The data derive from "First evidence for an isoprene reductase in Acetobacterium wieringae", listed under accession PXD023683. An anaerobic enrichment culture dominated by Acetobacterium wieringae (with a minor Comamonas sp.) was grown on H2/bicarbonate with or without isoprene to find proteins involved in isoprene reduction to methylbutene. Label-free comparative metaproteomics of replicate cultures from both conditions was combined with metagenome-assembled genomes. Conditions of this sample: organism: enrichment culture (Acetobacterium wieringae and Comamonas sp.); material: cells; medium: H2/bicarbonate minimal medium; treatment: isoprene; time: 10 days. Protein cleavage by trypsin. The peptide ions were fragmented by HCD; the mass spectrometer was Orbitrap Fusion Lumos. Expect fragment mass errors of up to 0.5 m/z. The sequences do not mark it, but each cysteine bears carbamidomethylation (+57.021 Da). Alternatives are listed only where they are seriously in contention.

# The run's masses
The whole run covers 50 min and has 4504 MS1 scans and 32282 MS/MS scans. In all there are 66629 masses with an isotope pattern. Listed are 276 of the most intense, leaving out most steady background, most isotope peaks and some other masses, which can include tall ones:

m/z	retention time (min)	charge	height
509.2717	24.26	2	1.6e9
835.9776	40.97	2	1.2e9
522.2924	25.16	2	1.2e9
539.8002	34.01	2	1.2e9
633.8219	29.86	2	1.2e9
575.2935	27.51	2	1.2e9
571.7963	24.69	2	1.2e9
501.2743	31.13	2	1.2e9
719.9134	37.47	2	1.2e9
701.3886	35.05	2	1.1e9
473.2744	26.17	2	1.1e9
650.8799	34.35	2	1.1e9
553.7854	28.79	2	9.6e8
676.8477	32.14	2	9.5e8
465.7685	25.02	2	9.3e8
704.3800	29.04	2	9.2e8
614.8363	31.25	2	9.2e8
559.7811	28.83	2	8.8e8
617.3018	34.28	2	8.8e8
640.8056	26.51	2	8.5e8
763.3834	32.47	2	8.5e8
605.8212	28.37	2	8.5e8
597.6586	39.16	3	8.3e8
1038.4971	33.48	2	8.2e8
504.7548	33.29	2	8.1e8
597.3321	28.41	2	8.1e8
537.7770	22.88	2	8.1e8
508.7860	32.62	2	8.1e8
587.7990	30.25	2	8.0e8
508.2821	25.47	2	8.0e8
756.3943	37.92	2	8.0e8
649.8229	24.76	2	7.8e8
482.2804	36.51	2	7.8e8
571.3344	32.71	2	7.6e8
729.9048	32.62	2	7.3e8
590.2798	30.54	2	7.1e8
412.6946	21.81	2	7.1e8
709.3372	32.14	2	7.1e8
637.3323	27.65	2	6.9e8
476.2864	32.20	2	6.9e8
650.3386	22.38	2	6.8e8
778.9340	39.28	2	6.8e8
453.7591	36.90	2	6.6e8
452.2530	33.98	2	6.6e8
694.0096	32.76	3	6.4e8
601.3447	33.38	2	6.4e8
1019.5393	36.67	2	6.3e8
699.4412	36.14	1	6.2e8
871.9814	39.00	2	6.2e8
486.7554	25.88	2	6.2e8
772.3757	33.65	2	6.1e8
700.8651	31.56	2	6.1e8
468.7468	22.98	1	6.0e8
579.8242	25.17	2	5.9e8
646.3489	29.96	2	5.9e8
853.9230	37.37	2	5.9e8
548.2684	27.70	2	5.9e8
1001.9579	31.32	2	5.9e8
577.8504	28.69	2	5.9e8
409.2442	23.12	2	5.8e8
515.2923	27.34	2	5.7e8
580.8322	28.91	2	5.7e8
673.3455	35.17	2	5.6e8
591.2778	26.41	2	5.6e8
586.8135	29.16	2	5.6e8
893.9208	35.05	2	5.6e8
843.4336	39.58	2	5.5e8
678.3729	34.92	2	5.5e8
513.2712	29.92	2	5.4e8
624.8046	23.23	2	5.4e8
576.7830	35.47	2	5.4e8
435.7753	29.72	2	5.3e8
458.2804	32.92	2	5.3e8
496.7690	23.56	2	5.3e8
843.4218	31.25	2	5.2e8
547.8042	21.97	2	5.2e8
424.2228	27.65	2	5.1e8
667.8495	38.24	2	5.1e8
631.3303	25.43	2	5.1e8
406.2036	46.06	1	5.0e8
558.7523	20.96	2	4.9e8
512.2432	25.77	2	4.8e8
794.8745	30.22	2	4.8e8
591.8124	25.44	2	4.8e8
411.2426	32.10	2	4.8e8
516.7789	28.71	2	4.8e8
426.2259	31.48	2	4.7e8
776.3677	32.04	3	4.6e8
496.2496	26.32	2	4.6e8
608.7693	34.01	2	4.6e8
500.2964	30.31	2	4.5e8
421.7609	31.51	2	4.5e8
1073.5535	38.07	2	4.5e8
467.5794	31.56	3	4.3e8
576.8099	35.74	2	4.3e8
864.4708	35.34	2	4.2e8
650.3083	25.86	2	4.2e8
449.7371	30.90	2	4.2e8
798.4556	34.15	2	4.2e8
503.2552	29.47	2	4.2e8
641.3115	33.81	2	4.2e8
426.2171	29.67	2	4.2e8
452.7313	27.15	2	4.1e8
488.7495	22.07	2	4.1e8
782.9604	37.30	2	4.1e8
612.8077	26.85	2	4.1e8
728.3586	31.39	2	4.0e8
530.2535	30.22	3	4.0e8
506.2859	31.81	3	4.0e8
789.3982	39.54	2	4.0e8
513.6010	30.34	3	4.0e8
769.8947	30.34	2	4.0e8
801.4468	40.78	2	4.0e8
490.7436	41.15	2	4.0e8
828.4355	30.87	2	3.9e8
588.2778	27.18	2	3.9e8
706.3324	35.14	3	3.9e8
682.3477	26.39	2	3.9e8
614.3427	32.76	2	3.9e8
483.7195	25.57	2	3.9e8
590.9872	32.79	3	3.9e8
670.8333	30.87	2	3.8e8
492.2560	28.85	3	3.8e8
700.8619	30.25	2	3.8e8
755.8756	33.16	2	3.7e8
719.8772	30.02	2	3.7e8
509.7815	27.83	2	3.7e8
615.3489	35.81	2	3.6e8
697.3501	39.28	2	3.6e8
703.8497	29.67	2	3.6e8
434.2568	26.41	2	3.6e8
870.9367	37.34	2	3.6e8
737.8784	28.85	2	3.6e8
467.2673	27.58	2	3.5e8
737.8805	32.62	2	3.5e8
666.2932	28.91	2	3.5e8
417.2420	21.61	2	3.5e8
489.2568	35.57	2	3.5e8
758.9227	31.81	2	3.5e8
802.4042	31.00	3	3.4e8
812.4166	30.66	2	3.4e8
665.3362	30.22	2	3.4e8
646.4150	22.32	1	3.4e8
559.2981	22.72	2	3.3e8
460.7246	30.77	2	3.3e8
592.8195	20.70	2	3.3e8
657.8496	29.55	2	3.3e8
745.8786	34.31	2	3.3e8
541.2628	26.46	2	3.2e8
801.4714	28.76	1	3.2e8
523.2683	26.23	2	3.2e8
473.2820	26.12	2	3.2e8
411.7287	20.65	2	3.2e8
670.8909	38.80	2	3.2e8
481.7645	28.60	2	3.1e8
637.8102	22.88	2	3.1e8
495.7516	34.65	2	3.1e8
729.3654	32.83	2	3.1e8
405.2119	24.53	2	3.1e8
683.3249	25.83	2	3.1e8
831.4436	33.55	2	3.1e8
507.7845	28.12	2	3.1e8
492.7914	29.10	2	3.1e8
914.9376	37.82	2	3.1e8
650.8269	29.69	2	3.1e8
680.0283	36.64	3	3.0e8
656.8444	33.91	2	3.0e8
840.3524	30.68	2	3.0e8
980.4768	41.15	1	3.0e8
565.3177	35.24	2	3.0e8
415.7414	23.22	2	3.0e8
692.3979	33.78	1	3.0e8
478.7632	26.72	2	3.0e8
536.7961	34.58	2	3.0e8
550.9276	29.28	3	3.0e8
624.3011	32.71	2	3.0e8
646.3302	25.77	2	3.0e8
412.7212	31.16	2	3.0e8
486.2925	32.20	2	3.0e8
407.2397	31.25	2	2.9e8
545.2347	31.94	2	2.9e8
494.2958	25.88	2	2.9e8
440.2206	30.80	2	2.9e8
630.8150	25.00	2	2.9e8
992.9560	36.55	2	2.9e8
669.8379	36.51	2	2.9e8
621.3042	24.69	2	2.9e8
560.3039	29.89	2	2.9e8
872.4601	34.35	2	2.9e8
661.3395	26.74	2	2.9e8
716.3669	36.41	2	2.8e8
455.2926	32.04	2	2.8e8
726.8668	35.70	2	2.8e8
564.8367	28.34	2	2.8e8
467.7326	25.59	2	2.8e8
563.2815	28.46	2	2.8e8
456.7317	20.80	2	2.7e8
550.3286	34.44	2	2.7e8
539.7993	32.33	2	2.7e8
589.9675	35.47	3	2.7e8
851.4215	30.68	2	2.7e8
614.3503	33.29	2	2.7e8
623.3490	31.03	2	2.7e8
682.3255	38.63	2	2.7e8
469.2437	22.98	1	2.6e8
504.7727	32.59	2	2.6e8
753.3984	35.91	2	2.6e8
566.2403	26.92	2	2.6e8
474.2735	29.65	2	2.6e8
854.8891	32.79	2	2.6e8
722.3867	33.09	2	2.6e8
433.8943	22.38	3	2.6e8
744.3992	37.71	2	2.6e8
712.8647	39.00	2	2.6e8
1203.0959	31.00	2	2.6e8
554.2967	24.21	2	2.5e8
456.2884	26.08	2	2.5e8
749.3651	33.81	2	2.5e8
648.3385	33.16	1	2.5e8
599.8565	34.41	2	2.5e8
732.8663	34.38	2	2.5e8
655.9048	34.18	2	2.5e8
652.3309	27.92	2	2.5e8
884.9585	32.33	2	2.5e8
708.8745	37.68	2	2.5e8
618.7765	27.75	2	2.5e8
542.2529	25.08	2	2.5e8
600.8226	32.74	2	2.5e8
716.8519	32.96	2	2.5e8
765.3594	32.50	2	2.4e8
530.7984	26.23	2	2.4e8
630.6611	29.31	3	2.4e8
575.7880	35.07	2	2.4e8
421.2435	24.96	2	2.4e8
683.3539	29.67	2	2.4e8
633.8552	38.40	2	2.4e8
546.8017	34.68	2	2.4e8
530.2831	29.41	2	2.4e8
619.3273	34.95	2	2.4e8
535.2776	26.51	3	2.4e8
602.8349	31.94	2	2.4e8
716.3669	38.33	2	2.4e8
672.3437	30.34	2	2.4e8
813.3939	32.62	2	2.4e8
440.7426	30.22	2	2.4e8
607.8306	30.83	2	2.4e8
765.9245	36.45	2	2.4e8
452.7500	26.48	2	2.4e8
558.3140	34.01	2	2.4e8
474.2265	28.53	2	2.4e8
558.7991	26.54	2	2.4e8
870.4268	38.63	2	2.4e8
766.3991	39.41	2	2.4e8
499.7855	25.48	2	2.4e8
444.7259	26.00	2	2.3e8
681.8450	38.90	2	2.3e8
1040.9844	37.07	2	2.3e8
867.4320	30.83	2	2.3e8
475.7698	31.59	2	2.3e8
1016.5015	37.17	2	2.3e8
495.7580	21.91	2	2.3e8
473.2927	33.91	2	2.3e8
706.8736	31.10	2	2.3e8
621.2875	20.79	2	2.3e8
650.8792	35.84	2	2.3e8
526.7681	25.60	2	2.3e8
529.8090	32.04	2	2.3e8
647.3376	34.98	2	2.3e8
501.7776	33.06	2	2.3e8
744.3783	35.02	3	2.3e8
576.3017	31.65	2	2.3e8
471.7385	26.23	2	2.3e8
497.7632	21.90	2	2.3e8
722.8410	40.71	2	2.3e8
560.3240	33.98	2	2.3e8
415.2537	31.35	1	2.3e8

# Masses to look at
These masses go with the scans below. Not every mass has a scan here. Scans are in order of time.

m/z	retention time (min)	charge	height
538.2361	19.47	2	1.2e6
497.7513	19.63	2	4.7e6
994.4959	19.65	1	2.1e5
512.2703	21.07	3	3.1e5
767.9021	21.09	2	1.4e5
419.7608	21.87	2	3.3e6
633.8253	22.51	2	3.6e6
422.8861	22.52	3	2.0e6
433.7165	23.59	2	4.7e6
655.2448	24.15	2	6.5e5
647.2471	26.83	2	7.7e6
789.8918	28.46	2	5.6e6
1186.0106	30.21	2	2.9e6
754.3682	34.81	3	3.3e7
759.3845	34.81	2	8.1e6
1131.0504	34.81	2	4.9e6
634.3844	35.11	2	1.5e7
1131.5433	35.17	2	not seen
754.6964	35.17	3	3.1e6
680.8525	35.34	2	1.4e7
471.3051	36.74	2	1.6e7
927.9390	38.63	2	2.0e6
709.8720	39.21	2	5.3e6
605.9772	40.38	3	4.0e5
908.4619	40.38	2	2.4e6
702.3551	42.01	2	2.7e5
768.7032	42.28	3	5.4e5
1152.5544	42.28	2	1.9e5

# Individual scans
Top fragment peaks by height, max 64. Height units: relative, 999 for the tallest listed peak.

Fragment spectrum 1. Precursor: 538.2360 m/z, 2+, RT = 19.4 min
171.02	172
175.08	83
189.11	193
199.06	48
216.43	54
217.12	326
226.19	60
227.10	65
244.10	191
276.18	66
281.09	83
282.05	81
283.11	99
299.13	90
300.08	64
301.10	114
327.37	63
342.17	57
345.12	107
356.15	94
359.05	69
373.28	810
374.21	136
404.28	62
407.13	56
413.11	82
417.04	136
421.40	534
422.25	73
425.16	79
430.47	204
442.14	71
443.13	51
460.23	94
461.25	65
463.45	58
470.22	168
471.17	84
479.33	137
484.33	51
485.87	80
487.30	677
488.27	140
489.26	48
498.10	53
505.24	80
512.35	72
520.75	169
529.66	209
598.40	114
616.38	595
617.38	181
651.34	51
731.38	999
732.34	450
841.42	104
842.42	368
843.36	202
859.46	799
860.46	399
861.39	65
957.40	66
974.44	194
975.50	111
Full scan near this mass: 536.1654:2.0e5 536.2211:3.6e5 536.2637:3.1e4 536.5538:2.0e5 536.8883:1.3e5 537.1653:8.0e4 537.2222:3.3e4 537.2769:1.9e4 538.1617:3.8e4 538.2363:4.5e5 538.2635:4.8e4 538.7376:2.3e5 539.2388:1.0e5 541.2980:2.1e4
Assigned peaks:
* 175.08 = y1
* 276.18 = y2
* 373.28 = y3
* 487.30 = y4
* 244.10 = y4^2+
* 616.38 = y5
* 731.38 = y6
* 859.46 = y7
* 430.47 = y7^2+
* 974.44 = y8
* 217.12 = b2
* 345.12 = b3
* 460.23 = b4
* 356.15 = y3-NH3
* 841.42 = y7-H2O
* 842.42 = y7-NH3
* 421.40 = y7-H2O^2+
* 957.40 = y8-NH3
* 199.06 = b2-H2O
* 442.14 = b4-H2O
* 189.11 = a2
* 374.21 = y3 M+1
* 488.27 = y4 M+1
* 617.38 = y5 M+1
* 732.34 = y6 M+1
* 843.36 = y7-NH3 M+1
* 860.46 = y7 M+1
* 975.50 = y8 M+1
Candidate sequences:
1) TDQDENPTR, probability 99%

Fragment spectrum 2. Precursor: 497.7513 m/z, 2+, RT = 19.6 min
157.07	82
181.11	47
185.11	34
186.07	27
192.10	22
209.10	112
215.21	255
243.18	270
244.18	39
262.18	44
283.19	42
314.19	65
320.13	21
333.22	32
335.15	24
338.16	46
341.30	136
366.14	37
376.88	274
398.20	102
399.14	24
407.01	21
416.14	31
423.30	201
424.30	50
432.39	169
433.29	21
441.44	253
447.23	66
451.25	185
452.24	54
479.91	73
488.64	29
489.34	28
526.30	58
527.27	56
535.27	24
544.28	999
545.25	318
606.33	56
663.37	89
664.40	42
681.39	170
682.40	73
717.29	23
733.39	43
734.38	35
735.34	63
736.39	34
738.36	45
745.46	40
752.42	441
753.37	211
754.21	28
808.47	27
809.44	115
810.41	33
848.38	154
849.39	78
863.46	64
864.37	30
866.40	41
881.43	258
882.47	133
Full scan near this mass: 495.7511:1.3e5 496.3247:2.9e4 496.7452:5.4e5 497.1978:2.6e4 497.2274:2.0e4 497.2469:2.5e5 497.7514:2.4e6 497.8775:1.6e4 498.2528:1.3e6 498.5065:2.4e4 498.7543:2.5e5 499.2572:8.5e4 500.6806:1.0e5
Assigned peaks:
* 262.18 = y2
* 333.22 = y3
* 447.23 = y4
* 544.28 = y5
* 681.39 = y6
* 341.30 = y6^2+
* 752.42 = y7
* 376.88 = y7^2+
* 881.43 = y8
* 441.44 = y8^2+
* 243.18 = b2
* 314.19 = b3
* 451.25 = b4
* 733.39 = b7
* 848.38 = b8
* 526.30 = y5-H2O
* 663.37 = y6-H2O
* 735.34 = y7-NH3
* 863.46 = y8-H2O
* 432.39 = y8-H2O^2+
* 215.21 = a2
* 423.30 = a4
* 452.24 = b4 M+1
* 545.25 = y5 M+1
* 682.40 = y6 M+1
* 736.39 = y7-NH3 M+1
* 753.37 = y7 M+1
* 849.39 = b8 M+1
* 882.47 = y8 M+1
Candidate sequences:
1) IEAHPNADK, probability 99%

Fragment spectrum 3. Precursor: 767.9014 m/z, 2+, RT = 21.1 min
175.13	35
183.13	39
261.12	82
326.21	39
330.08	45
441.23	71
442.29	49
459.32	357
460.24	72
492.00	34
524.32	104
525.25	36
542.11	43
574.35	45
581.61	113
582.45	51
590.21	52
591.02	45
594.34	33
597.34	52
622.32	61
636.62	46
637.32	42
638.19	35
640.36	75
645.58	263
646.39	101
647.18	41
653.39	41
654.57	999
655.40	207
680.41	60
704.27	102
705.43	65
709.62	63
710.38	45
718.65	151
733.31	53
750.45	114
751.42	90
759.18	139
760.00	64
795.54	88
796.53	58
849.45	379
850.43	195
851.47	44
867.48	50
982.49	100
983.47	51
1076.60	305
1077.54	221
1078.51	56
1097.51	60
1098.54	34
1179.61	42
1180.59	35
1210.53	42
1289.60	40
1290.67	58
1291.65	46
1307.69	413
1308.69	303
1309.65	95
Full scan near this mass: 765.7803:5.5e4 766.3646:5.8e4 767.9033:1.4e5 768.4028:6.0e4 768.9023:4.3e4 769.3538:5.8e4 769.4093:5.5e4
Assigned peaks:
* 261.12 = y2
* 459.32 = y4
* 574.35 = y5
* 867.48 = y7
* 982.49 = y8
* 1097.51 = y9
* 1210.53 = y10
* 1307.69 = y11
* 654.57 = y11^2+
* 718.65 = y12^2+
* 1076.60 = b9
* 441.23 = y4-H2O
* 849.45 = y7-H2O
* 1289.60 = y11-H2O
* 1290.67 = y11-NH3
* 645.58 = y11-H2O^2+
* 640.36 = a6
* 759.18 = prec-H2O^2+
* 460.24 = y4 M+1
* 983.47 = y8 M+1
* 1077.54 = b9 M+1
* 1098.54 = y9 M+1
* 1291.65 = y11-NH3 M+1
* 1308.69 = y11 M+1
Candidate sequences:
1) VKPLDDRHDPTNK, probability 99%

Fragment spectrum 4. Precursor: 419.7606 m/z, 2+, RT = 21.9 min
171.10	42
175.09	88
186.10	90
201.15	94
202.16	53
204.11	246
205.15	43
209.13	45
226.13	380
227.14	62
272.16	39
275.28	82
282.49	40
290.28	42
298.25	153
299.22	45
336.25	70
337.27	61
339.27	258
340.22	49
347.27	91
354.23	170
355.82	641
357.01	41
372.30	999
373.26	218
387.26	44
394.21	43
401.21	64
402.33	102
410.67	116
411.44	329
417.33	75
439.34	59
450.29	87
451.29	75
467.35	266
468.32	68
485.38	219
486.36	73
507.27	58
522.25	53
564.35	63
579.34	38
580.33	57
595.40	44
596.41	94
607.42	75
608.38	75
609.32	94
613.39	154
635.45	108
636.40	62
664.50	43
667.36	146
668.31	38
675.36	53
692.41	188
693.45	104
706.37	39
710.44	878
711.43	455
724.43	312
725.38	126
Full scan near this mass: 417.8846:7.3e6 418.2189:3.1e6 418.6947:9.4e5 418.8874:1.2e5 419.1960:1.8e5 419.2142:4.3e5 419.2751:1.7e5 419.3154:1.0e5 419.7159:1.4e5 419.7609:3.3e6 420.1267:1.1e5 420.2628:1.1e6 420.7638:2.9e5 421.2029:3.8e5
Assigned peaks:
* 204.11 = y2
* 275.28 = y3
* 372.30 = y4
* 485.38 = y5
* 613.39 = y6
* 710.44 = y7
* 355.82 = y7^2+
* 226.13 = b2
* 354.23 = b3
* 467.35 = b4
* 564.35 = b5
* 635.45 = b6
* 692.41 = b7
* 186.10 = y2-H2O
* 595.40 = y6-H2O
* 209.13 = b2-NH3
* 336.25 = b3-H2O
* 450.29 = b4-NH3
* 675.36 = b7-NH3
* 439.34 = a4
* 607.42 = a6
* 410.67 = prec-H2O^2+
* 373.26 = y4 M+1
* 486.36 = y5 M+1
* 711.43 = y7 M+1
Candidate sequences:
1) KPQIPAGK, probability 99%

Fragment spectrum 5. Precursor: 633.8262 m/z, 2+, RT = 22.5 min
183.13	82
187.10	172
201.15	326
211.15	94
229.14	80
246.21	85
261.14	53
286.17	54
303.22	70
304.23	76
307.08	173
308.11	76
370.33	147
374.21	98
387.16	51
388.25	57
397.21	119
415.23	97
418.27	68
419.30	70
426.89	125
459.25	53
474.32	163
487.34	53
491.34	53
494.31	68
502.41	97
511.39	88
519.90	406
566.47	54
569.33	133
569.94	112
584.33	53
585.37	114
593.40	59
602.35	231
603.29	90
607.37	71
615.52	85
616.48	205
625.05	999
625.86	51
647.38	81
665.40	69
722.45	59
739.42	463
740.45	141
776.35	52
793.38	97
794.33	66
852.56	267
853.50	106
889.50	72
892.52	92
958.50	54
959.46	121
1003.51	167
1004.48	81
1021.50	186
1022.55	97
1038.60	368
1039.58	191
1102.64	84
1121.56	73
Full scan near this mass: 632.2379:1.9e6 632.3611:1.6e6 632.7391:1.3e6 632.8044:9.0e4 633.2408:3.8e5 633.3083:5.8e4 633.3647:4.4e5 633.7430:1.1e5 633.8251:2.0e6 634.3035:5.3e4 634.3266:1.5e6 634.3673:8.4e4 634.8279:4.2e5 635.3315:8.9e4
Assigned peaks:
* 246.21 = y2
* 474.32 = y4
* 602.35 = y5
* 739.42 = y6
* 370.33 = y6^2+
* 852.56 = y7
* 426.89 = y7^2+
* 491.34 = y8^2+
* 1038.60 = y9
* 519.90 = y9^2+
* 569.33 = y10^2+
* 229.14 = b2
* 286.17 = b3
* 415.23 = b4
* 665.40 = b6
* 793.38 = b7
* 1021.50 = b9
* 584.33 = y5-H2O
* 585.37 = y5-NH3
* 722.45 = y6-NH3
* 211.15 = b2-H2O
* 397.21 = b4-H2O
* 647.38 = b6-H2O
* 776.35 = b7-NH3
* 889.50 = b8-H2O
* 1003.51 = b9-H2O
* 1102.64 = b10-H2O
* 201.15 = a2
* 387.16 = a4
* 625.05 = prec-H2O^2+
* 603.29 = y5 M+1
* 740.45 = y6 M+1
* 853.50 = y7 M+1
* 1022.55 = b9 M+1
* 1039.58 = y9 M+1
Candidate sequences:
1) EVGELHQNNVK, probability 99%

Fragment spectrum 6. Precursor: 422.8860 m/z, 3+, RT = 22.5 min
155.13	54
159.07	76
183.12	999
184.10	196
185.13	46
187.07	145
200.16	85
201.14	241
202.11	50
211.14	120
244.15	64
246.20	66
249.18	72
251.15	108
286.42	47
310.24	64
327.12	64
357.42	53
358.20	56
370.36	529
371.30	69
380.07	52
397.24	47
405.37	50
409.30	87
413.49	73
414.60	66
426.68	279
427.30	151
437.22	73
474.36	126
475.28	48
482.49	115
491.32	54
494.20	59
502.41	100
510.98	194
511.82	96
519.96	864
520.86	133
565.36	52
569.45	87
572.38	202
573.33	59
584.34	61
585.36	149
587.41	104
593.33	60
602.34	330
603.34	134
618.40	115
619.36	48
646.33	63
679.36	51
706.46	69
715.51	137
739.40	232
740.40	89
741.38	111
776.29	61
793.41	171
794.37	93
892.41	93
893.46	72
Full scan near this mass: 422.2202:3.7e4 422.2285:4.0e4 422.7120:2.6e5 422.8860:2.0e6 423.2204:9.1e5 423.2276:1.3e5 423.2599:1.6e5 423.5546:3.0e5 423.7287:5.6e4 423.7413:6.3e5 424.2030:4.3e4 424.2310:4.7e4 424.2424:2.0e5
The same neutral mass as scan 5, in a different charge state and at about the same time. Shared peaks include that scan's y4, y5, y6, y6^2+, y7^2+, y8^2+, y9^2+ and y10^2+.
Assigned peaks:
* 246.20 = y2
* 474.36 = y4
* 602.34 = y5
* 739.40 = y6
* 370.36 = y6^2+
* 426.68 = y7^2+
* 491.32 = y8^2+
* 519.96 = y9^2+
* 569.45 = y10^2+
* 793.41 = b7
* 585.36 = y5-NH3
* 482.49 = y8-H2O^2+
* 211.14 = b2-H2O
* 502.41 = b9-H2O^2+
* 201.14 = a2
* 510.98 = y9-H2O^2+ or b9^2+
* 475.28 = y4 M+1
* 603.34 = y5 M+1
* 740.40 = y6 M+1
* 794.37 = b7 M+1
Candidate sequences:
1) EVGELHQNNVK, probability 99%

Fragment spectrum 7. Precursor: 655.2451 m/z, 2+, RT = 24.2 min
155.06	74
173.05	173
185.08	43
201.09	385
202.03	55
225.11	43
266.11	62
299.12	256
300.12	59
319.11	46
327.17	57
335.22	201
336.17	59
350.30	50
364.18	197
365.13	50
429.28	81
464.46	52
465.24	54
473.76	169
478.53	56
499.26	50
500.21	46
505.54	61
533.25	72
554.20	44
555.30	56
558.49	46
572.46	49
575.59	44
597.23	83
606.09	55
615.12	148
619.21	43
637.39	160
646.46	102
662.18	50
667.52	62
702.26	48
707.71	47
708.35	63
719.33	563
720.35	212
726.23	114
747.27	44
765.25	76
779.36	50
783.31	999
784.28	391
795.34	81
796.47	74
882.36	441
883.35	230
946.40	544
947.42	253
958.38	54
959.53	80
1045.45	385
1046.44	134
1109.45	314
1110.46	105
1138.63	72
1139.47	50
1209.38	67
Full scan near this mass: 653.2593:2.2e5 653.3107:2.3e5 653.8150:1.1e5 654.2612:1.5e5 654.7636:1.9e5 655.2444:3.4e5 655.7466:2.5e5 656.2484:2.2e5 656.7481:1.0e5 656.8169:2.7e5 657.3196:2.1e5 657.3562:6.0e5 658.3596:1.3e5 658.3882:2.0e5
Assigned peaks:
* 335.22 = y2
* 597.23 = y4
* 726.23 = y5
* 783.31 = y6
* 946.40 = y7
* 473.76 = y7^2+
* 1109.45 = y8
* 555.30 = y8^2+
* 201.09 = b2
* 364.18 = b3
* 708.35 = y5-H2O
* 765.25 = y6-H2O
* 958.38 = b8-NH3
* 173.05 = a2
* 499.26 = a4
* 646.46 = prec-H2O^2+
* 365.13 = b3 M+1
* 784.28 = y6 M+1
* 947.42 = y7 M+1
* 1110.46 = y8 M+1
Candidate sequences:
1) AEYYGEM(+15.99)DCR, probability 99%

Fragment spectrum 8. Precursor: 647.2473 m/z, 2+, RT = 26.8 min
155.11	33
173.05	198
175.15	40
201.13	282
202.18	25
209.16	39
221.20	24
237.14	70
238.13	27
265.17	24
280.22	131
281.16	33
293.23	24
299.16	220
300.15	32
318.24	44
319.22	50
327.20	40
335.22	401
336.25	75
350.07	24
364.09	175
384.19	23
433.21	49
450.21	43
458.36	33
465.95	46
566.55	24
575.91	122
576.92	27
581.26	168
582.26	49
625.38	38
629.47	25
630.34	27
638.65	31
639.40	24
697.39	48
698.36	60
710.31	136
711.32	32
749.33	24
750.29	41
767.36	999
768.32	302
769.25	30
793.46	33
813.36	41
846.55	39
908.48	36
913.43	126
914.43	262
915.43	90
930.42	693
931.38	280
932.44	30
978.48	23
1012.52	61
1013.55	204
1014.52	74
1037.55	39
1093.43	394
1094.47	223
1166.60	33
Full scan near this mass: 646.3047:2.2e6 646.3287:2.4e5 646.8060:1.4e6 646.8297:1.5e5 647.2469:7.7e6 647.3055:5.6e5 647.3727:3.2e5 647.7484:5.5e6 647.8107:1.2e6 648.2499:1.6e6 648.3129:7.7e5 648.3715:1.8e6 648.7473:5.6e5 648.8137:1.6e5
Against scan 7, the neutral mass is about 16.00 Da lighter. Shared peaks include that scan's b2, b3 and y2. Moved by the same mass: that scan's y4 to 581.26, y5 to 710.31, y6 to 767.36, y7 to 930.42, y8 to 1093.43.
Assigned peaks:
* 175.15 = y1
* 335.22 = y2
* 450.21 = y3
* 581.26 = y4
* 710.31 = y5
* 767.36 = y6
* 384.19 = y6^2+
* 930.42 = y7
* 1093.43 = y8
* 201.13 = b2
* 364.09 = b3
* 318.24 = y2-NH3
* 433.21 = y3-NH3
* 749.33 = y6-H2O
* 750.29 = y6-NH3
* 913.43 = y7-NH3
* 173.05 = a2
* 582.26 = y4 M+1
* 711.32 = y5 M+1
* 768.32 = y6 M+1
* 931.38 = y7 M+1
* 1094.47 = y8 M+1
Candidate sequences:
1) AEYYGEMDCR, probability 99%

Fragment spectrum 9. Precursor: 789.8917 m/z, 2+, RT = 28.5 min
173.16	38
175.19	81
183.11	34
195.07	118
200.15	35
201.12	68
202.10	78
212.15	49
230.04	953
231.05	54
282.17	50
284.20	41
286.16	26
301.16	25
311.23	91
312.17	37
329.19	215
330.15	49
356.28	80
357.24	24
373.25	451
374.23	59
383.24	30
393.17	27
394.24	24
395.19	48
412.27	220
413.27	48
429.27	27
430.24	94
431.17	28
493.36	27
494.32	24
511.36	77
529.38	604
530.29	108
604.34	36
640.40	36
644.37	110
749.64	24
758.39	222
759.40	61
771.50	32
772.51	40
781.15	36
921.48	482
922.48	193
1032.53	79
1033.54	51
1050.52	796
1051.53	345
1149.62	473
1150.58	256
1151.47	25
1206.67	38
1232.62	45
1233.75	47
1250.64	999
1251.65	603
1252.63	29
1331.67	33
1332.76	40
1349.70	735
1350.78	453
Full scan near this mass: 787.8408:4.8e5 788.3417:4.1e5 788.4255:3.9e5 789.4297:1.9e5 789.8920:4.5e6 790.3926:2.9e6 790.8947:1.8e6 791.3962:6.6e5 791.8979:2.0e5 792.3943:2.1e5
Assigned peaks:
* 175.19 = y1
* 373.25 = y3
* 644.37 = y6
* 758.39 = y7
* 921.48 = y8
* 1050.52 = y9
* 1149.62 = y10
* 1250.64 = y11
* 1349.70 = y12
* 230.04 = b2
* 329.19 = b3
* 430.24 = b4
* 1206.67 = b11
* 356.28 = y3-NH3
* 1232.62 = y11-H2O
* 1331.67 = y12-H2O
* 1332.76 = y12-NH3
* 212.15 = b2-H2O
* 311.23 = b3-H2O
* 412.27 = b4-H2O
* 640.40 = b6-H2O
* 202.10 = a2
* 301.16 = a3
* 529.38 = y5 or b5
* 357.24 = y3-NH3 M+1
* 374.23 = y3 M+1
* 431.17 = b4 M+1
* 759.40 = y7 M+1
* 922.48 = y8 M+1
* 1051.53 = y9 M+1
* 1150.58 = y10 M+1
* 1251.65 = y11 M+1
* 1350.78 = y12 M+1
Candidate sequences:
1) TQVTVEYNDGVPTR, probability 99%

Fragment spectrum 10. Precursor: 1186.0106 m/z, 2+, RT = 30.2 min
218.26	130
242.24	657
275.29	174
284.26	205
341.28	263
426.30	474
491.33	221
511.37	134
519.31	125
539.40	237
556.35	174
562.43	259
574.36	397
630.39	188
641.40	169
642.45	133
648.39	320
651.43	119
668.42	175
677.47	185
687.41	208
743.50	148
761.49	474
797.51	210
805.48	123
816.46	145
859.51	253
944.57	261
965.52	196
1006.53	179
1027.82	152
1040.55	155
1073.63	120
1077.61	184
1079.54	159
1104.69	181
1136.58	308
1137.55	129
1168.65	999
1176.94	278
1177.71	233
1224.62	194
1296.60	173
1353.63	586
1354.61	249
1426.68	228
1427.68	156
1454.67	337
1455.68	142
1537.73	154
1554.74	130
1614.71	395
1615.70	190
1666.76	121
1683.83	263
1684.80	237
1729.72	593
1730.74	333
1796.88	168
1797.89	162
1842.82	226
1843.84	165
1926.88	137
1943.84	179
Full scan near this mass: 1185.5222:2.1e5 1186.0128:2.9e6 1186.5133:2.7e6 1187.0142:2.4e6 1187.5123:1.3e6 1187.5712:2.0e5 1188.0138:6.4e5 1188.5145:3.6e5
Assigned peaks:
* 218.26 = y2
* 491.33 = y4
* 562.43 = y5
* 805.48 = y7
* 965.52 = y8
* 1079.54 = y9
* 1136.58 = y10
* 1296.60 = y11
* 1353.63 = y12
* 1454.67 = y13
* 1614.71 = y14
* 1729.72 = y15
* 1842.82 = y16
* 1943.84 = y17
* 242.24 = b2
* 341.28 = b3
* 642.45 = b6
* 668.42 = y12-H2O^2+
* 1926.88 = y17-NH3
* 511.37 = b5-H2O
* 1666.76 = a15
* 677.47 = y6 or y12^2+
* 1176.94 = prec-H2O^2+
* 1137.55 = y10 M+1
* 1354.61 = y12 M+1
* 1455.68 = y13 M+1
* 1615.70 = y14 M+1
* 1730.74 = y15 M+1
* 1843.84 = y16 M+1
Candidate sequences:
1) IQVSTLDCTGCGNCQDACLAK, probability 99%

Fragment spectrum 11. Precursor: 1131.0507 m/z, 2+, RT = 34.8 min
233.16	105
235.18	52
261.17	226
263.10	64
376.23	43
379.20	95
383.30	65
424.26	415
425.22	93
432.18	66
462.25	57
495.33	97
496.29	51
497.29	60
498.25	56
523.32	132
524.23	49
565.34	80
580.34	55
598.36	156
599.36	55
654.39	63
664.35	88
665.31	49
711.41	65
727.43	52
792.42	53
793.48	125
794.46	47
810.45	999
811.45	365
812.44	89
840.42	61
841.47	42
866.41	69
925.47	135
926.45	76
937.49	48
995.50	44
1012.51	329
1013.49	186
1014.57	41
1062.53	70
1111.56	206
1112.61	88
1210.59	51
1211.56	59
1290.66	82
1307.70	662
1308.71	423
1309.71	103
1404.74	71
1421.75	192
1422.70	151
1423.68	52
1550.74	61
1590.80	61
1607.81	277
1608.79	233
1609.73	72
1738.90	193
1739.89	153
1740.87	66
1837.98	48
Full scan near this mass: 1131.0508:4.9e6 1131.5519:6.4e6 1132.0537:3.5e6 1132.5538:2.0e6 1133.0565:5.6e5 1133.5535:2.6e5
Assigned peaks:
* 383.30 = y3
* 497.29 = y4
* 598.36 = y5
* 810.45 = y7
* 925.47 = y8
* 1012.51 = y9
* 1111.56 = y10
* 1210.59 = y11
* 1307.70 = y12
* 1421.75 = y13
* 1550.74 = y14
* 1607.81 = y15
* 1738.90 = y16
* 1837.98 = y17
* 261.17 = b2
* 424.26 = b3
* 523.32 = b4
* 654.39 = b5
* 711.41 = b6
* 840.42 = b7
* 580.34 = y5-H2O
* 792.42 = y7-H2O
* 793.48 = y7-NH3
* 995.50 = y9-NH3
* 1290.66 = y12-NH3
* 1404.74 = y13-NH3
* 1590.80 = y15-NH3
* 937.49 = b8-NH3
* 233.16 = a2
* 495.33 = a4
* 425.22 = b3 M+1
* 524.23 = b4 M+1
* 599.36 = y5 M+1
* 794.46 = y7-NH3 M+1
* 811.45 = y7 M+1
* 841.47 = b7 M+1
* 1013.49 = y9 M+1
* 1112.61 = y10 M+1
* 1308.71 = y12 M+1
* 1422.70 = y13 M+1
* 1608.79 = y15 M+1
* 1739.89 = y16 M+1
Candidate sequences:
1) FLYVMGENPVVSDPDTNHVK, probability 99%

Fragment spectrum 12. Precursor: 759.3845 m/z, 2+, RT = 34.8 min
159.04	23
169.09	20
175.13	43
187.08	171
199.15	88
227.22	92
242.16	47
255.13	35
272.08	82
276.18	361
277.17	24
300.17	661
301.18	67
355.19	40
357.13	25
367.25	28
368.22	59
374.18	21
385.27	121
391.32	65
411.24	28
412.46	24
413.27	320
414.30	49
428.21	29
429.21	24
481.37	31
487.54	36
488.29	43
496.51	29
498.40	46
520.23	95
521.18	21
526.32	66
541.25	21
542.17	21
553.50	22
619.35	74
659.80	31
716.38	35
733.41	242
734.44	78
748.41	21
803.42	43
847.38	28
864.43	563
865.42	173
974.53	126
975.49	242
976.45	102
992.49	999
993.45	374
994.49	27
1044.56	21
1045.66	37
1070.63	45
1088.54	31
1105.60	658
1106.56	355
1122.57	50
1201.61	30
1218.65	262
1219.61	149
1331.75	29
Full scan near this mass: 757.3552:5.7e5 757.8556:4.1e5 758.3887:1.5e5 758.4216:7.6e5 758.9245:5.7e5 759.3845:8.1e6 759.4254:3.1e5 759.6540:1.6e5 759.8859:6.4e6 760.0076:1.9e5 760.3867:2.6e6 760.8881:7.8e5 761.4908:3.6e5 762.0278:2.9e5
Assigned peaks:
* 175.13 = y1
* 276.18 = y2
* 391.32 = y3
* 520.23 = y4
* 619.35 = y5
* 733.41 = y6
* 367.25 = y6^2+
* 864.43 = y7
* 992.49 = y8
* 1105.60 = y9
* 553.50 = y9^2+
* 1218.65 = y10
* 1331.75 = y11
* 187.08 = b2
* 300.17 = b3
* 413.27 = b4
* 526.32 = b5
* 374.18 = y3-NH3
* 716.38 = y6-NH3
* 847.38 = y7-NH3
* 974.53 = y8-H2O
* 975.49 = y8-NH3
* 1088.54 = y9-NH3
* 1201.61 = y10-NH3
* 169.09 = b2-H2O
* 159.04 = a2
* 272.08 = a3
* 385.27 = a4
* 498.40 = a5
* 414.30 = b4 M+1
* 521.18 = y4 M+1
* 734.44 = y6 M+1
* 865.42 = y7 M+1
* 976.45 = y8-NH3 M+1
* 993.45 = y8 M+1
* 1106.56 = y9 M+1
* 1219.61 = y10 M+1
Candidate sequences:
1) GEILIQMNVEDTR, probability 99%

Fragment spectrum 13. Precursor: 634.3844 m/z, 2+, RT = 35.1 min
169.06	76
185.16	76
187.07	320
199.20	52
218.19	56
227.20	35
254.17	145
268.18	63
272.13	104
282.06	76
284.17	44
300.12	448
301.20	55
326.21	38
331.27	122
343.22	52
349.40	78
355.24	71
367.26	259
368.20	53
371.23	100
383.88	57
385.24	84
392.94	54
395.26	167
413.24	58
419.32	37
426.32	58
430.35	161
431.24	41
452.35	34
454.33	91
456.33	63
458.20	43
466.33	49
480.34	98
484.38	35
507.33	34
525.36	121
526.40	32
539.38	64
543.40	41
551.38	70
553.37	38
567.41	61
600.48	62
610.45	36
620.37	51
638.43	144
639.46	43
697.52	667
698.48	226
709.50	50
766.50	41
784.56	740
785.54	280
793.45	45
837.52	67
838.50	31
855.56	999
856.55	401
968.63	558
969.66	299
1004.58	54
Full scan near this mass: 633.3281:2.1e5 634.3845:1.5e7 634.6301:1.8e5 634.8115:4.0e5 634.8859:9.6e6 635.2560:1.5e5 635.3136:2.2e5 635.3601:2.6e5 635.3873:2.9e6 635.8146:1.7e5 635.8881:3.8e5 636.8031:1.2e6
Assigned peaks:
* 218.19 = y2
* 331.27 = y3
* 430.35 = y4
* 543.40 = y5
* 600.48 = y6
* 697.52 = y7
* 349.40 = y7^2+
* 784.56 = y8
* 855.56 = y9
* 968.63 = y10
* 187.07 = b2
* 300.12 = b3
* 413.24 = b4
* 484.38 = b5
* 525.36 = y5-H2O
* 766.50 = y8-H2O
* 837.52 = y9-H2O
* 169.06 = b2-H2O
* 395.26 = b4-H2O
* 466.33 = b5-H2O
* 553.37 = b6-H2O
* 272.13 = a3
* 385.24 = a4
* 456.33 = a5
* 431.24 = y4 M+1
* 698.48 = y7 M+1
* 785.54 = y8 M+1
* 856.55 = y9 M+1
* 969.66 = y10 M+1
Candidate sequences:
1) EGIIASPGIVIAK, probability 99%

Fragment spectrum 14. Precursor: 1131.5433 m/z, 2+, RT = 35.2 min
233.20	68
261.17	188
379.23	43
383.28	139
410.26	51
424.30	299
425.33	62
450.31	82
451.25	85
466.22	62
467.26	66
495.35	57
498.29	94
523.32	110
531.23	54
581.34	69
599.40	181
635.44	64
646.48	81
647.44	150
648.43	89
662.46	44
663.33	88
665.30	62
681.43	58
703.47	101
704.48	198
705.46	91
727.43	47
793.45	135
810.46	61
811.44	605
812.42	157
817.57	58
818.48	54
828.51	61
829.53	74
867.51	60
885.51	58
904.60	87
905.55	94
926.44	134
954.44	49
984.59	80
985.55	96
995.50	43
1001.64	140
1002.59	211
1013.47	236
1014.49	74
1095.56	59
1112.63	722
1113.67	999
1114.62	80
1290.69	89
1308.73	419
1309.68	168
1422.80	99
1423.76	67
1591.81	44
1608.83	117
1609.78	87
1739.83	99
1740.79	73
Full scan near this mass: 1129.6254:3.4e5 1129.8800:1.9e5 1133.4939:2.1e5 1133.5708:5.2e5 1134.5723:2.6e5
Compared with scan 11, the neutral mass is about 0.99 Da heavier. Shared peaks include scan 11's b2, b3, b4 and y3.
Assigned peaks:
* 383.28 = y3
* 498.29 = y4
* 599.40 = y5
* 811.44 = y7
* 926.44 = y8
* 1013.47 = y9
* 1112.63 = y10
* 1308.73 = y12
* 1422.80 = y13
* 1608.83 = y15
* 1739.83 = y16
* 1001.64 = y18^2+
* 261.17 = b2
* 424.30 = b3
* 523.32 = b4
* 954.44 = b8
* 581.34 = y5-H2O
* 793.45 = y7-H2O
* 995.50 = y9-H2O
* 1095.56 = y10-NH3
* 1290.69 = y12-H2O
* 1591.81 = y15-NH3
* 233.20 = a2
* 495.35 = a4
* 425.33 = b3 M+1
* 1014.49 = y9 M+1
* 1309.68 = y12 M+1
* 1609.78 = y15 M+1
* 1740.79 = y16 M+1
Candidate sequences:
1) FLYVMGENPVVSDPDTN(+0.98)HVK, probability 99%

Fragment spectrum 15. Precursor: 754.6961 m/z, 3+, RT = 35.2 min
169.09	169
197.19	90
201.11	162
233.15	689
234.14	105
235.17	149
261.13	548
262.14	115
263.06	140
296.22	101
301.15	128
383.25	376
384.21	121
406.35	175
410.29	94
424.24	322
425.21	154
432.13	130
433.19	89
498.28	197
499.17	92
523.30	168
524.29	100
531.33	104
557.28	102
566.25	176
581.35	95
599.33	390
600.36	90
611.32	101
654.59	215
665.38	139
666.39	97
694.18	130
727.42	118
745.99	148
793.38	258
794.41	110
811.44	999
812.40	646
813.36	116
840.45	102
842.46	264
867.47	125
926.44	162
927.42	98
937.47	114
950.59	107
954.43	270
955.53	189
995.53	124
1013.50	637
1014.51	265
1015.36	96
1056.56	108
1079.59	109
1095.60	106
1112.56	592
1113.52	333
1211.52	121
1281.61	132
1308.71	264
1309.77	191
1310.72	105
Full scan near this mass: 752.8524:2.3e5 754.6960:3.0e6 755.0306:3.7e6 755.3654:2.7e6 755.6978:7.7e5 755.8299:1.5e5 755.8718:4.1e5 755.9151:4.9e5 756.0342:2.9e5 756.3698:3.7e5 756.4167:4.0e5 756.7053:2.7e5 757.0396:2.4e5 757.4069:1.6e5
Same neutral mass as scan 14, at another charge and at about the same time. The peaks in common include that scan's y3, y4, y5, y7, y8, y9, y10 and y12.
Assigned peaks:
* 383.25 = y3
* 498.28 = y4
* 599.33 = y5
* 811.44 = y7
* 926.44 = y8
* 1013.50 = y9
* 1112.56 = y10
* 1211.52 = y11
* 1308.71 = y12
* 261.13 = b2
* 424.24 = b3
* 523.30 = b4
* 840.45 = b7
* 954.43 = b8
* 581.35 = y5-H2O
* 793.38 = y7-H2O
* 937.47 = b8-NH3
* 233.15 = a2
* 384.21 = y3 M+1
* 600.36 = y5 M+1
* 812.40 = y7 M+1
* 927.42 = y8 M+1
* 955.53 = b8 M+1
* 1014.51 = y9 M+1
* 1113.52 = y10 M+1
* 1309.77 = y12 M+1
Candidate sequences:
1) FLYVMGENPVVSDPDTN(+0.98)HVK, probability 95%

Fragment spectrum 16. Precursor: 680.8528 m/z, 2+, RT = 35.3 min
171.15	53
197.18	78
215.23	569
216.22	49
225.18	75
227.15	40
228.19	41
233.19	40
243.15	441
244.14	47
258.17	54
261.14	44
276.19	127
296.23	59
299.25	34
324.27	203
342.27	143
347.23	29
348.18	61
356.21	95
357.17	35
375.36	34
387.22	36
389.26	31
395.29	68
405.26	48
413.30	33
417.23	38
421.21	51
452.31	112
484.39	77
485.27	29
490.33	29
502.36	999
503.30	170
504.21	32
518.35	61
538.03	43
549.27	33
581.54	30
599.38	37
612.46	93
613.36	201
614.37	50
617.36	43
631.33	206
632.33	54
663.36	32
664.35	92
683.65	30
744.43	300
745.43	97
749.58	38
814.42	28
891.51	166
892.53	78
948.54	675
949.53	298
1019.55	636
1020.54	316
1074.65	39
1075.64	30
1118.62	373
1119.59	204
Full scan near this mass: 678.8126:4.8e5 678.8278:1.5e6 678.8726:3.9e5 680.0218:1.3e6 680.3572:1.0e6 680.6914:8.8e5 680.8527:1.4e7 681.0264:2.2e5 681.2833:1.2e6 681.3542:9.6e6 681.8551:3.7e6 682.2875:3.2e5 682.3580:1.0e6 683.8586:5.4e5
Assigned peaks:
* 276.19 = y2
* 405.26 = y3
* 502.36 = y4
* 631.33 = y5
* 744.43 = y6
* 891.51 = y7
* 948.54 = y8
* 1019.55 = y9
* 1118.62 = y10
* 243.15 = b2
* 342.27 = b3
* 413.30 = b4
* 617.36 = b6
* 258.17 = y2-H2O
* 387.22 = y3-H2O
* 613.36 = y5-H2O
* 225.18 = b2-H2O
* 324.27 = b3-H2O
* 395.29 = b4-H2O
* 452.31 = b5-H2O
* 599.38 = b6-H2O
* 215.23 = a2
* 503.30 = y4 M+1
* 632.33 = y5 M+1
* 745.43 = y6 M+1
* 892.53 = y7 M+1
* 949.53 = y8 M+1
* 1020.54 = y9 M+1
* 1119.59 = y10 M+1
Candidate sequences:
1) EIVAGFLEPEEK, probability 99%

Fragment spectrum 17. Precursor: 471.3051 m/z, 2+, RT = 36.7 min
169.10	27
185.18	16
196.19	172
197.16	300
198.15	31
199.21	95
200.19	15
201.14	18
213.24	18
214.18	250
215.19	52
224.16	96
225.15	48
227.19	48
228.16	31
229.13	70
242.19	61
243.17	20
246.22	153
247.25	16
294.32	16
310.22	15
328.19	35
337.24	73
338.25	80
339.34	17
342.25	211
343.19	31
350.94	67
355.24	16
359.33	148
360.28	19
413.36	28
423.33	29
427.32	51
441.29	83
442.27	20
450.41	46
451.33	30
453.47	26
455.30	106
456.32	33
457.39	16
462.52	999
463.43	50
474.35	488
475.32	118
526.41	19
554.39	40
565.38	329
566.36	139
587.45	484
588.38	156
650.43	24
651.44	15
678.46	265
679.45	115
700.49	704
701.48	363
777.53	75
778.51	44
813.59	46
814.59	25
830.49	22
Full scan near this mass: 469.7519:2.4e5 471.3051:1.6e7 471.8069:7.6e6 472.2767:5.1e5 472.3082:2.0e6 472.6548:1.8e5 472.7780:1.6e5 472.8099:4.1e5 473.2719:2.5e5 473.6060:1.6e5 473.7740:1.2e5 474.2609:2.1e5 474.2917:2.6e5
Assigned peaks:
* 246.22 = y2
* 359.33 = y3
* 474.35 = y4
* 587.45 = y5
* 700.49 = y6
* 350.94 = y6^2+
* 813.59 = y7
* 242.19 = b2
* 355.24 = b3
* 342.25 = y3-NH3
* 224.16 = b2-H2O
* 337.24 = b3-H2O
* 338.25 = b3-NH3
* 450.41 = b4-H2O
* 565.38 = b5-H2O
* 678.46 = b6-H2O
* 777.53 = b7-H2O
* 214.18 = a2
* 462.52 = prec-H2O^2+
* 360.28 = y3 M+1
* 475.32 = y4 M+1
* 588.38 = y5 M+1
* 701.48 = y6 M+1
* 814.59 = y7 M+1
Candidate sequences:
1) QILIDLVK, probability 99%

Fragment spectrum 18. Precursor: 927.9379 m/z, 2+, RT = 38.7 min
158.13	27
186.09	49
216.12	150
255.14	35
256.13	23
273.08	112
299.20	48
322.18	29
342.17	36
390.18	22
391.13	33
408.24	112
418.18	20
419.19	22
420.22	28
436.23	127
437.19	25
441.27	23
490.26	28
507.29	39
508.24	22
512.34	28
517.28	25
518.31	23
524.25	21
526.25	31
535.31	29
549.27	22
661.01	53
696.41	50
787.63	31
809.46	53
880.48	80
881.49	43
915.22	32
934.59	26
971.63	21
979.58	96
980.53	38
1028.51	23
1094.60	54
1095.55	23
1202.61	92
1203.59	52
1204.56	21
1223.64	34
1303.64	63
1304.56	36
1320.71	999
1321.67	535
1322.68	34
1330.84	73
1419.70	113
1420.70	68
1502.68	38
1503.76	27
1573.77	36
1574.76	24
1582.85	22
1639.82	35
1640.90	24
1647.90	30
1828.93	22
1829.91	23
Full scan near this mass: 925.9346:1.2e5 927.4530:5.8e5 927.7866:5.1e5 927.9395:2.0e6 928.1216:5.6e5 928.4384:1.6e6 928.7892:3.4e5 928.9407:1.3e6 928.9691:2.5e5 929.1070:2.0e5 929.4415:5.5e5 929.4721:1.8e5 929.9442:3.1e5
Assigned peaks:
* 420.22 = y3
* 549.27 = y4
* 696.41 = y5
* 809.46 = y6
* 880.48 = y7
* 979.58 = y8
* 490.26 = y8^2+
* 1094.60 = y9
* 1223.64 = y10
* 1320.71 = y11
* 661.01 = y11^2+
* 1419.70 = y12
* 1582.85 = y13
* 1639.82 = y14
* 216.12 = b2
* 273.08 = b3
* 436.23 = b4
* 535.31 = b5
* 158.13 = y1-NH3
* 1303.64 = y11-NH3
* 255.14 = b3-H2O
* 418.18 = b4-H2O
* 419.19 = b4-NH3
* 517.28 = b5-H2O
* 1028.51 = b10-H2O
* 408.24 = a4
* 507.29 = a5
* 437.19 = b4 M+1
* 881.49 = y7 M+1
* 980.53 = y8 M+1
* 1095.55 = y9 M+1
* 1304.56 = y11-NH3 M+1
* 1321.67 = y11 M+1
* 1420.70 = y12 M+1
* 1640.90 = y14 M+1
Candidate sequences:
1) NTGYVPEDVALFENMR, probability 99%

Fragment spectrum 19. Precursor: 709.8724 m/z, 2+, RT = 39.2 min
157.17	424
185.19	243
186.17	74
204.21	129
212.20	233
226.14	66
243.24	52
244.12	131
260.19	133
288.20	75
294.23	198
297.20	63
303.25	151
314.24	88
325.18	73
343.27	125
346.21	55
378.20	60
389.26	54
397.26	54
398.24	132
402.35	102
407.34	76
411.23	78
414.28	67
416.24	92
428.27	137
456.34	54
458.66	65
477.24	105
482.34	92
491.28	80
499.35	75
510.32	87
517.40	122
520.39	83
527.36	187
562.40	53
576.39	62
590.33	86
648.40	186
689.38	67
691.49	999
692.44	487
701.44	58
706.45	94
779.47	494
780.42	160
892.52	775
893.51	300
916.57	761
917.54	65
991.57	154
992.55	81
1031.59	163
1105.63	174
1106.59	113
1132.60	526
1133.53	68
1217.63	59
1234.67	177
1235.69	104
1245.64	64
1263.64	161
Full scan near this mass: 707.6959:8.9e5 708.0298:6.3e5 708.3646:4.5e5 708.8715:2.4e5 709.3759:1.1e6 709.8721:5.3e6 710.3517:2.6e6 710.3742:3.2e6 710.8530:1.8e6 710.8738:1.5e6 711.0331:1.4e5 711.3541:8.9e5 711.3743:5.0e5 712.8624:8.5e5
Assigned peaks:
* 204.21 = y2
* 303.25 = y3
* 402.35 = y4
* 517.40 = y5
* 648.40 = y6
* 779.47 = y7
* 892.52 = y8
* 991.57 = y9
* 1105.63 = y10
* 1234.67 = y11
* 185.19 = b2
* 314.24 = b3
* 428.27 = b4
* 527.36 = b5
* 1217.63 = y11-NH3
* 297.20 = b3-NH3
* 411.23 = b4-NH3
* 510.32 = b5-NH3
* 157.17 = a2
* 780.42 = y7 M+1
* 893.51 = y8 M+1
* 992.55 = y9 M+1
* 1106.59 = y10 M+1
* 1235.69 = y11 M+1
Candidate sequences:
1) AIENVIMMDVVGK, probability 99%

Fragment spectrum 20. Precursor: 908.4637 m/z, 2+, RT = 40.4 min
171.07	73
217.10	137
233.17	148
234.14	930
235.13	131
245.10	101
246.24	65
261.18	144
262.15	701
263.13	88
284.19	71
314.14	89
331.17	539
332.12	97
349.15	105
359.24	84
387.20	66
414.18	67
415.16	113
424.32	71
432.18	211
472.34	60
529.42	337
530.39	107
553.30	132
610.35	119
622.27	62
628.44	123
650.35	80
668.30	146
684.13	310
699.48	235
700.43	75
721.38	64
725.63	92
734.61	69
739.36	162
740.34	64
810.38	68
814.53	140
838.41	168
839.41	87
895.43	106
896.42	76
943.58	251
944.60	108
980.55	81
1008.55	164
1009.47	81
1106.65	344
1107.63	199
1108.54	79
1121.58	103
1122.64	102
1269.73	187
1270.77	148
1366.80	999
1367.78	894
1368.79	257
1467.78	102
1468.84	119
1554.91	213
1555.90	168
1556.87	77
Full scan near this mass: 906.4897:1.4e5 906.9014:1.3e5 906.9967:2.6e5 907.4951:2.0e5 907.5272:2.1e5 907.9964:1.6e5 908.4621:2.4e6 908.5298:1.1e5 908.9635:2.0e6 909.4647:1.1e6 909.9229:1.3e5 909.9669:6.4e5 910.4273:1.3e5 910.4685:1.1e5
Assigned peaks:
* 246.24 = y2
* 359.24 = y3
* 472.34 = y4
* 529.42 = y5
* 628.44 = y6
* 699.48 = y7
* 814.53 = y8
* 943.58 = y9
* 1106.65 = y10
* 1269.73 = y11
* 1366.80 = y12
* 684.13 = y12^2+
* 1467.78 = y13
* 734.61 = y13^2+
* 1554.91 = y14
* 262.15 = b2
* 349.15 = b3
* 725.63 = y13-H2O^2+
* 245.10 = b2-NH3
* 331.17 = b3-H2O
* 432.18 = b4-H2O
* 234.14 = a2
* 530.39 = y5 M+1
* 700.43 = y7 M+1
* 944.60 = y9 M+1
* 1107.63 = y10 M+1
* 1270.77 = y11 M+1
* 1367.78 = y12 M+1
* 1555.90 = y14 M+1
Candidate sequences:
1) NFSTPYYEDAVGLLVK, probability 99%

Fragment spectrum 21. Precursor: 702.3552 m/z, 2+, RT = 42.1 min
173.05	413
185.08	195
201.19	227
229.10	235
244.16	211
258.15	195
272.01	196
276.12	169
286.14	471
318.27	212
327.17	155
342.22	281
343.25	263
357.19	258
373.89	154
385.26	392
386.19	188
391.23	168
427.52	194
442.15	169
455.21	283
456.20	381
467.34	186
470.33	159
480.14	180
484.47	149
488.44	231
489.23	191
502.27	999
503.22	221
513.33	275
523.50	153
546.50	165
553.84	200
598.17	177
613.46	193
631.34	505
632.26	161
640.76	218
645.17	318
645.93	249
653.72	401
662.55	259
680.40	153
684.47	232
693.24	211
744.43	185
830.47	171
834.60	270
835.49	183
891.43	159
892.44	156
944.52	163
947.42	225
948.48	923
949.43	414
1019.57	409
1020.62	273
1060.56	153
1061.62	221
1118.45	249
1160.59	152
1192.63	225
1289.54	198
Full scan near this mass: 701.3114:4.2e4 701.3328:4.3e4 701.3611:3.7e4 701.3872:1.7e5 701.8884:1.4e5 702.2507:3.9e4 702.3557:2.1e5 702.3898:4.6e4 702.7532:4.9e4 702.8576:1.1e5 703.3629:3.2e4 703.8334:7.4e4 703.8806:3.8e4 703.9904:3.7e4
Compared with scan 16, this peptide measures about 43.00 Da heavier. The peaks in common include that scan's y2, y4, y5, y6, y7, y8, y9 and y10. Moved by the same mass: that scan's b2 to 286.14, b3 to 385.26, b4 to 456.20.
Assigned peaks:
* 276.12 = y2
* 502.27 = y4
* 631.34 = y5
* 744.43 = y6
* 891.43 = y7
* 948.48 = y8
* 1019.57 = y9
* 1118.45 = y10
* 173.05 = b1
* 286.14 = b2
* 385.26 = b3
* 456.20 = b4
* 513.33 = b5
* 357.19 = a3
* 258.15 = a2 or y2-H2O
* 693.24 = prec-H2O^2+
* 503.22 = y4 M+1
* 632.26 = y5 M+1
* 949.43 = y8 M+1
* 1020.62 = y9 M+1
Candidate sequences:
1) (+43.01)-EIVAGFLEPEEK, probability 90%

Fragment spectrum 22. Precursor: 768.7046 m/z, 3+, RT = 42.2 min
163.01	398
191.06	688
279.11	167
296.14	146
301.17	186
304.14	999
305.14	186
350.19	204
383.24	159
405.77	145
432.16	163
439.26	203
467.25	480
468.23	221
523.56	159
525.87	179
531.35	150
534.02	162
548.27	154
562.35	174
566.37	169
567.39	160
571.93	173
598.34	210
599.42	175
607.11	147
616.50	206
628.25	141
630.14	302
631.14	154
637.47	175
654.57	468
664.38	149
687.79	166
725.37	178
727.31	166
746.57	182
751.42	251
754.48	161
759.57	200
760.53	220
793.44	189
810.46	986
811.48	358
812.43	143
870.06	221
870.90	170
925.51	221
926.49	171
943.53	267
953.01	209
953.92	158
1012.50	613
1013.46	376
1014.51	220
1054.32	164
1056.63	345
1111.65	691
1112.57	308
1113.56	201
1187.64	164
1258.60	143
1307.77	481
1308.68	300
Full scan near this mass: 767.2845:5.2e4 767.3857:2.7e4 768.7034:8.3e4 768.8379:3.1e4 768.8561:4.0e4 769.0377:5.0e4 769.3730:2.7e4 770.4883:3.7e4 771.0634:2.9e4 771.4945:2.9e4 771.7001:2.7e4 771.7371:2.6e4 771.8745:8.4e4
Relative to scan 11, this peptide measures about 43.01 Da heavier. Shared peaks include that scan's y3, y5, y7, y8, y9, y10 and y12. Shifted by that mass: that scan's b2 to 304.14, b3 to 467.25, b4 to 566.37, b6 to 754.48.
Assigned peaks:
* 383.24 = y3
* 598.34 = y5
* 810.46 = y7
* 405.77 = y7^2+
* 925.51 = y8
* 1012.50 = y9
* 1111.65 = y10
* 1307.77 = y12
* 654.57 = y12^2+
* 870.06 = y16^2+
* 191.06 = b1
* 304.14 = b2
* 467.25 = b3
* 566.37 = b4
* 754.48 = b6
* 793.44 = y7-NH3
* 548.27 = b4-H2O
* 163.01 = a1
* 439.26 = a3
* 811.48 = y7 M+1
* 1013.46 = y9 M+1
* 1112.57 = y10 M+1
* 1308.68 = y12 M+1
Candidate sequences:
1) (+43.01)-FLYVMGENPVVSDPDTNHVK, probability 90%

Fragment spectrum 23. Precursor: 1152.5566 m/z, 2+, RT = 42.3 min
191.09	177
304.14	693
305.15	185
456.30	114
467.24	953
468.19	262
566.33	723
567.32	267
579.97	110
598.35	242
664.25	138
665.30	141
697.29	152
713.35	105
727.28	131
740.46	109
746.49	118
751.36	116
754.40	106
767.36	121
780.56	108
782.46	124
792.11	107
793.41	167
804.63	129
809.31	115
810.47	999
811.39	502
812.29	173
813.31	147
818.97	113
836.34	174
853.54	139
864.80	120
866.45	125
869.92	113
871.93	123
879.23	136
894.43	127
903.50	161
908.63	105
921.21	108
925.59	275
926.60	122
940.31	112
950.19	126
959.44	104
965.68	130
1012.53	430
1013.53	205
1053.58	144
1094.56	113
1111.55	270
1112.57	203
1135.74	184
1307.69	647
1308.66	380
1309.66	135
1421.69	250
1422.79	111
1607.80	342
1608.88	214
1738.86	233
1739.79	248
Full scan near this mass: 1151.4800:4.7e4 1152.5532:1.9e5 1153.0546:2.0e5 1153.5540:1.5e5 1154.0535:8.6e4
The same neutral mass as scan 22, in a different charge state and at about the same time. Shared peaks include scan 22's b6, y5, y7, y8, y9, y10, y12 and y16^2+.
Assigned peaks:
* 598.35 = y5
* 713.35 = y6
* 810.47 = y7
* 925.59 = y8
* 1012.53 = y9
* 1111.55 = y10
* 1307.69 = y12
* 1421.69 = y13
* 1607.80 = y15
* 804.63 = y15^2+
* 1738.86 = y16
* 869.92 = y16^2+
* 191.09 = b1
* 304.14 = b2
* 467.24 = b3
* 566.33 = b4
* 697.29 = b5
* 754.40 = b6
* 1094.56 = b9
* 793.41 = y7-NH3
* 866.45 = b7-NH3
* 468.19 = b3 M+1
* 567.32 = b4 M+1
* 811.39 = y7 M+1
* 926.60 = y8 M+1
* 1013.53 = y9 M+1
* 1112.57 = y10 M+1
* 1308.66 = y12 M+1
* 1422.79 = y13 M+1
* 1608.88 = y15 M+1
* 1739.79 = y16 M+1
Candidate sequences:
1) (+43.01)-FLYVMGENPVVSDPDTNHVK, probability 90%

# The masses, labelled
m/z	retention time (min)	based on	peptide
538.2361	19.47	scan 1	TDQDENPTR
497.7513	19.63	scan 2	IEAHPNADK
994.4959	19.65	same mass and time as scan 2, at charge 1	IEAHPNADK
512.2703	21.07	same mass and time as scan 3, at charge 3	VKPLDDRHDPTNK
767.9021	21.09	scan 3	VKPLDDRHDPTNK
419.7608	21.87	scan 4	KPQIPAGK
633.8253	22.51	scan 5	EVGELHQNNVK
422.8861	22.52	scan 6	EVGELHQNNVK
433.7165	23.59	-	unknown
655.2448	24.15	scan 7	AEYYGEM(+15.99)DCR
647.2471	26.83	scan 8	AEYYGEMDCR
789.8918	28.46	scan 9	TQVTVEYNDGVPTR
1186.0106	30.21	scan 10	IQVSTLDCTGCGNCQDACLAK
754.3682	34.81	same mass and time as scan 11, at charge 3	FLYVMGENPVVSDPDTNHVK
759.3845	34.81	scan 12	GEILIQMNVEDTR
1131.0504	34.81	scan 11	FLYVMGENPVVSDPDTNHVK
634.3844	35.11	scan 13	EGIIASPGIVIAK
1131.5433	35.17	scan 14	FLYVMGENPVVSDPDTN(+0.98)HVK
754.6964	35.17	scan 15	FLYVMGENPVVSDPDTN(+0.98)HVK
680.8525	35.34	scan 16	EIVAGFLEPEEK
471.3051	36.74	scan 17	QILIDLVK
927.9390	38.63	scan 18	NTGYVPEDVALFENMR
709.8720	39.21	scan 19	AIENVIMMDVVGK
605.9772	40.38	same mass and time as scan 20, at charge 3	NFSTPYYEDAVGLLVK
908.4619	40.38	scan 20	NFSTPYYEDAVGLLVK
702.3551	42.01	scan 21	(+43.01)-EIVAGFLEPEEK
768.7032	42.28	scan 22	(+43.01)-FLYVMGENPVVSDPDTNHVK
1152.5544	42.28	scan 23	(+43.01)-FLYVMGENPVVSDPDTNHVK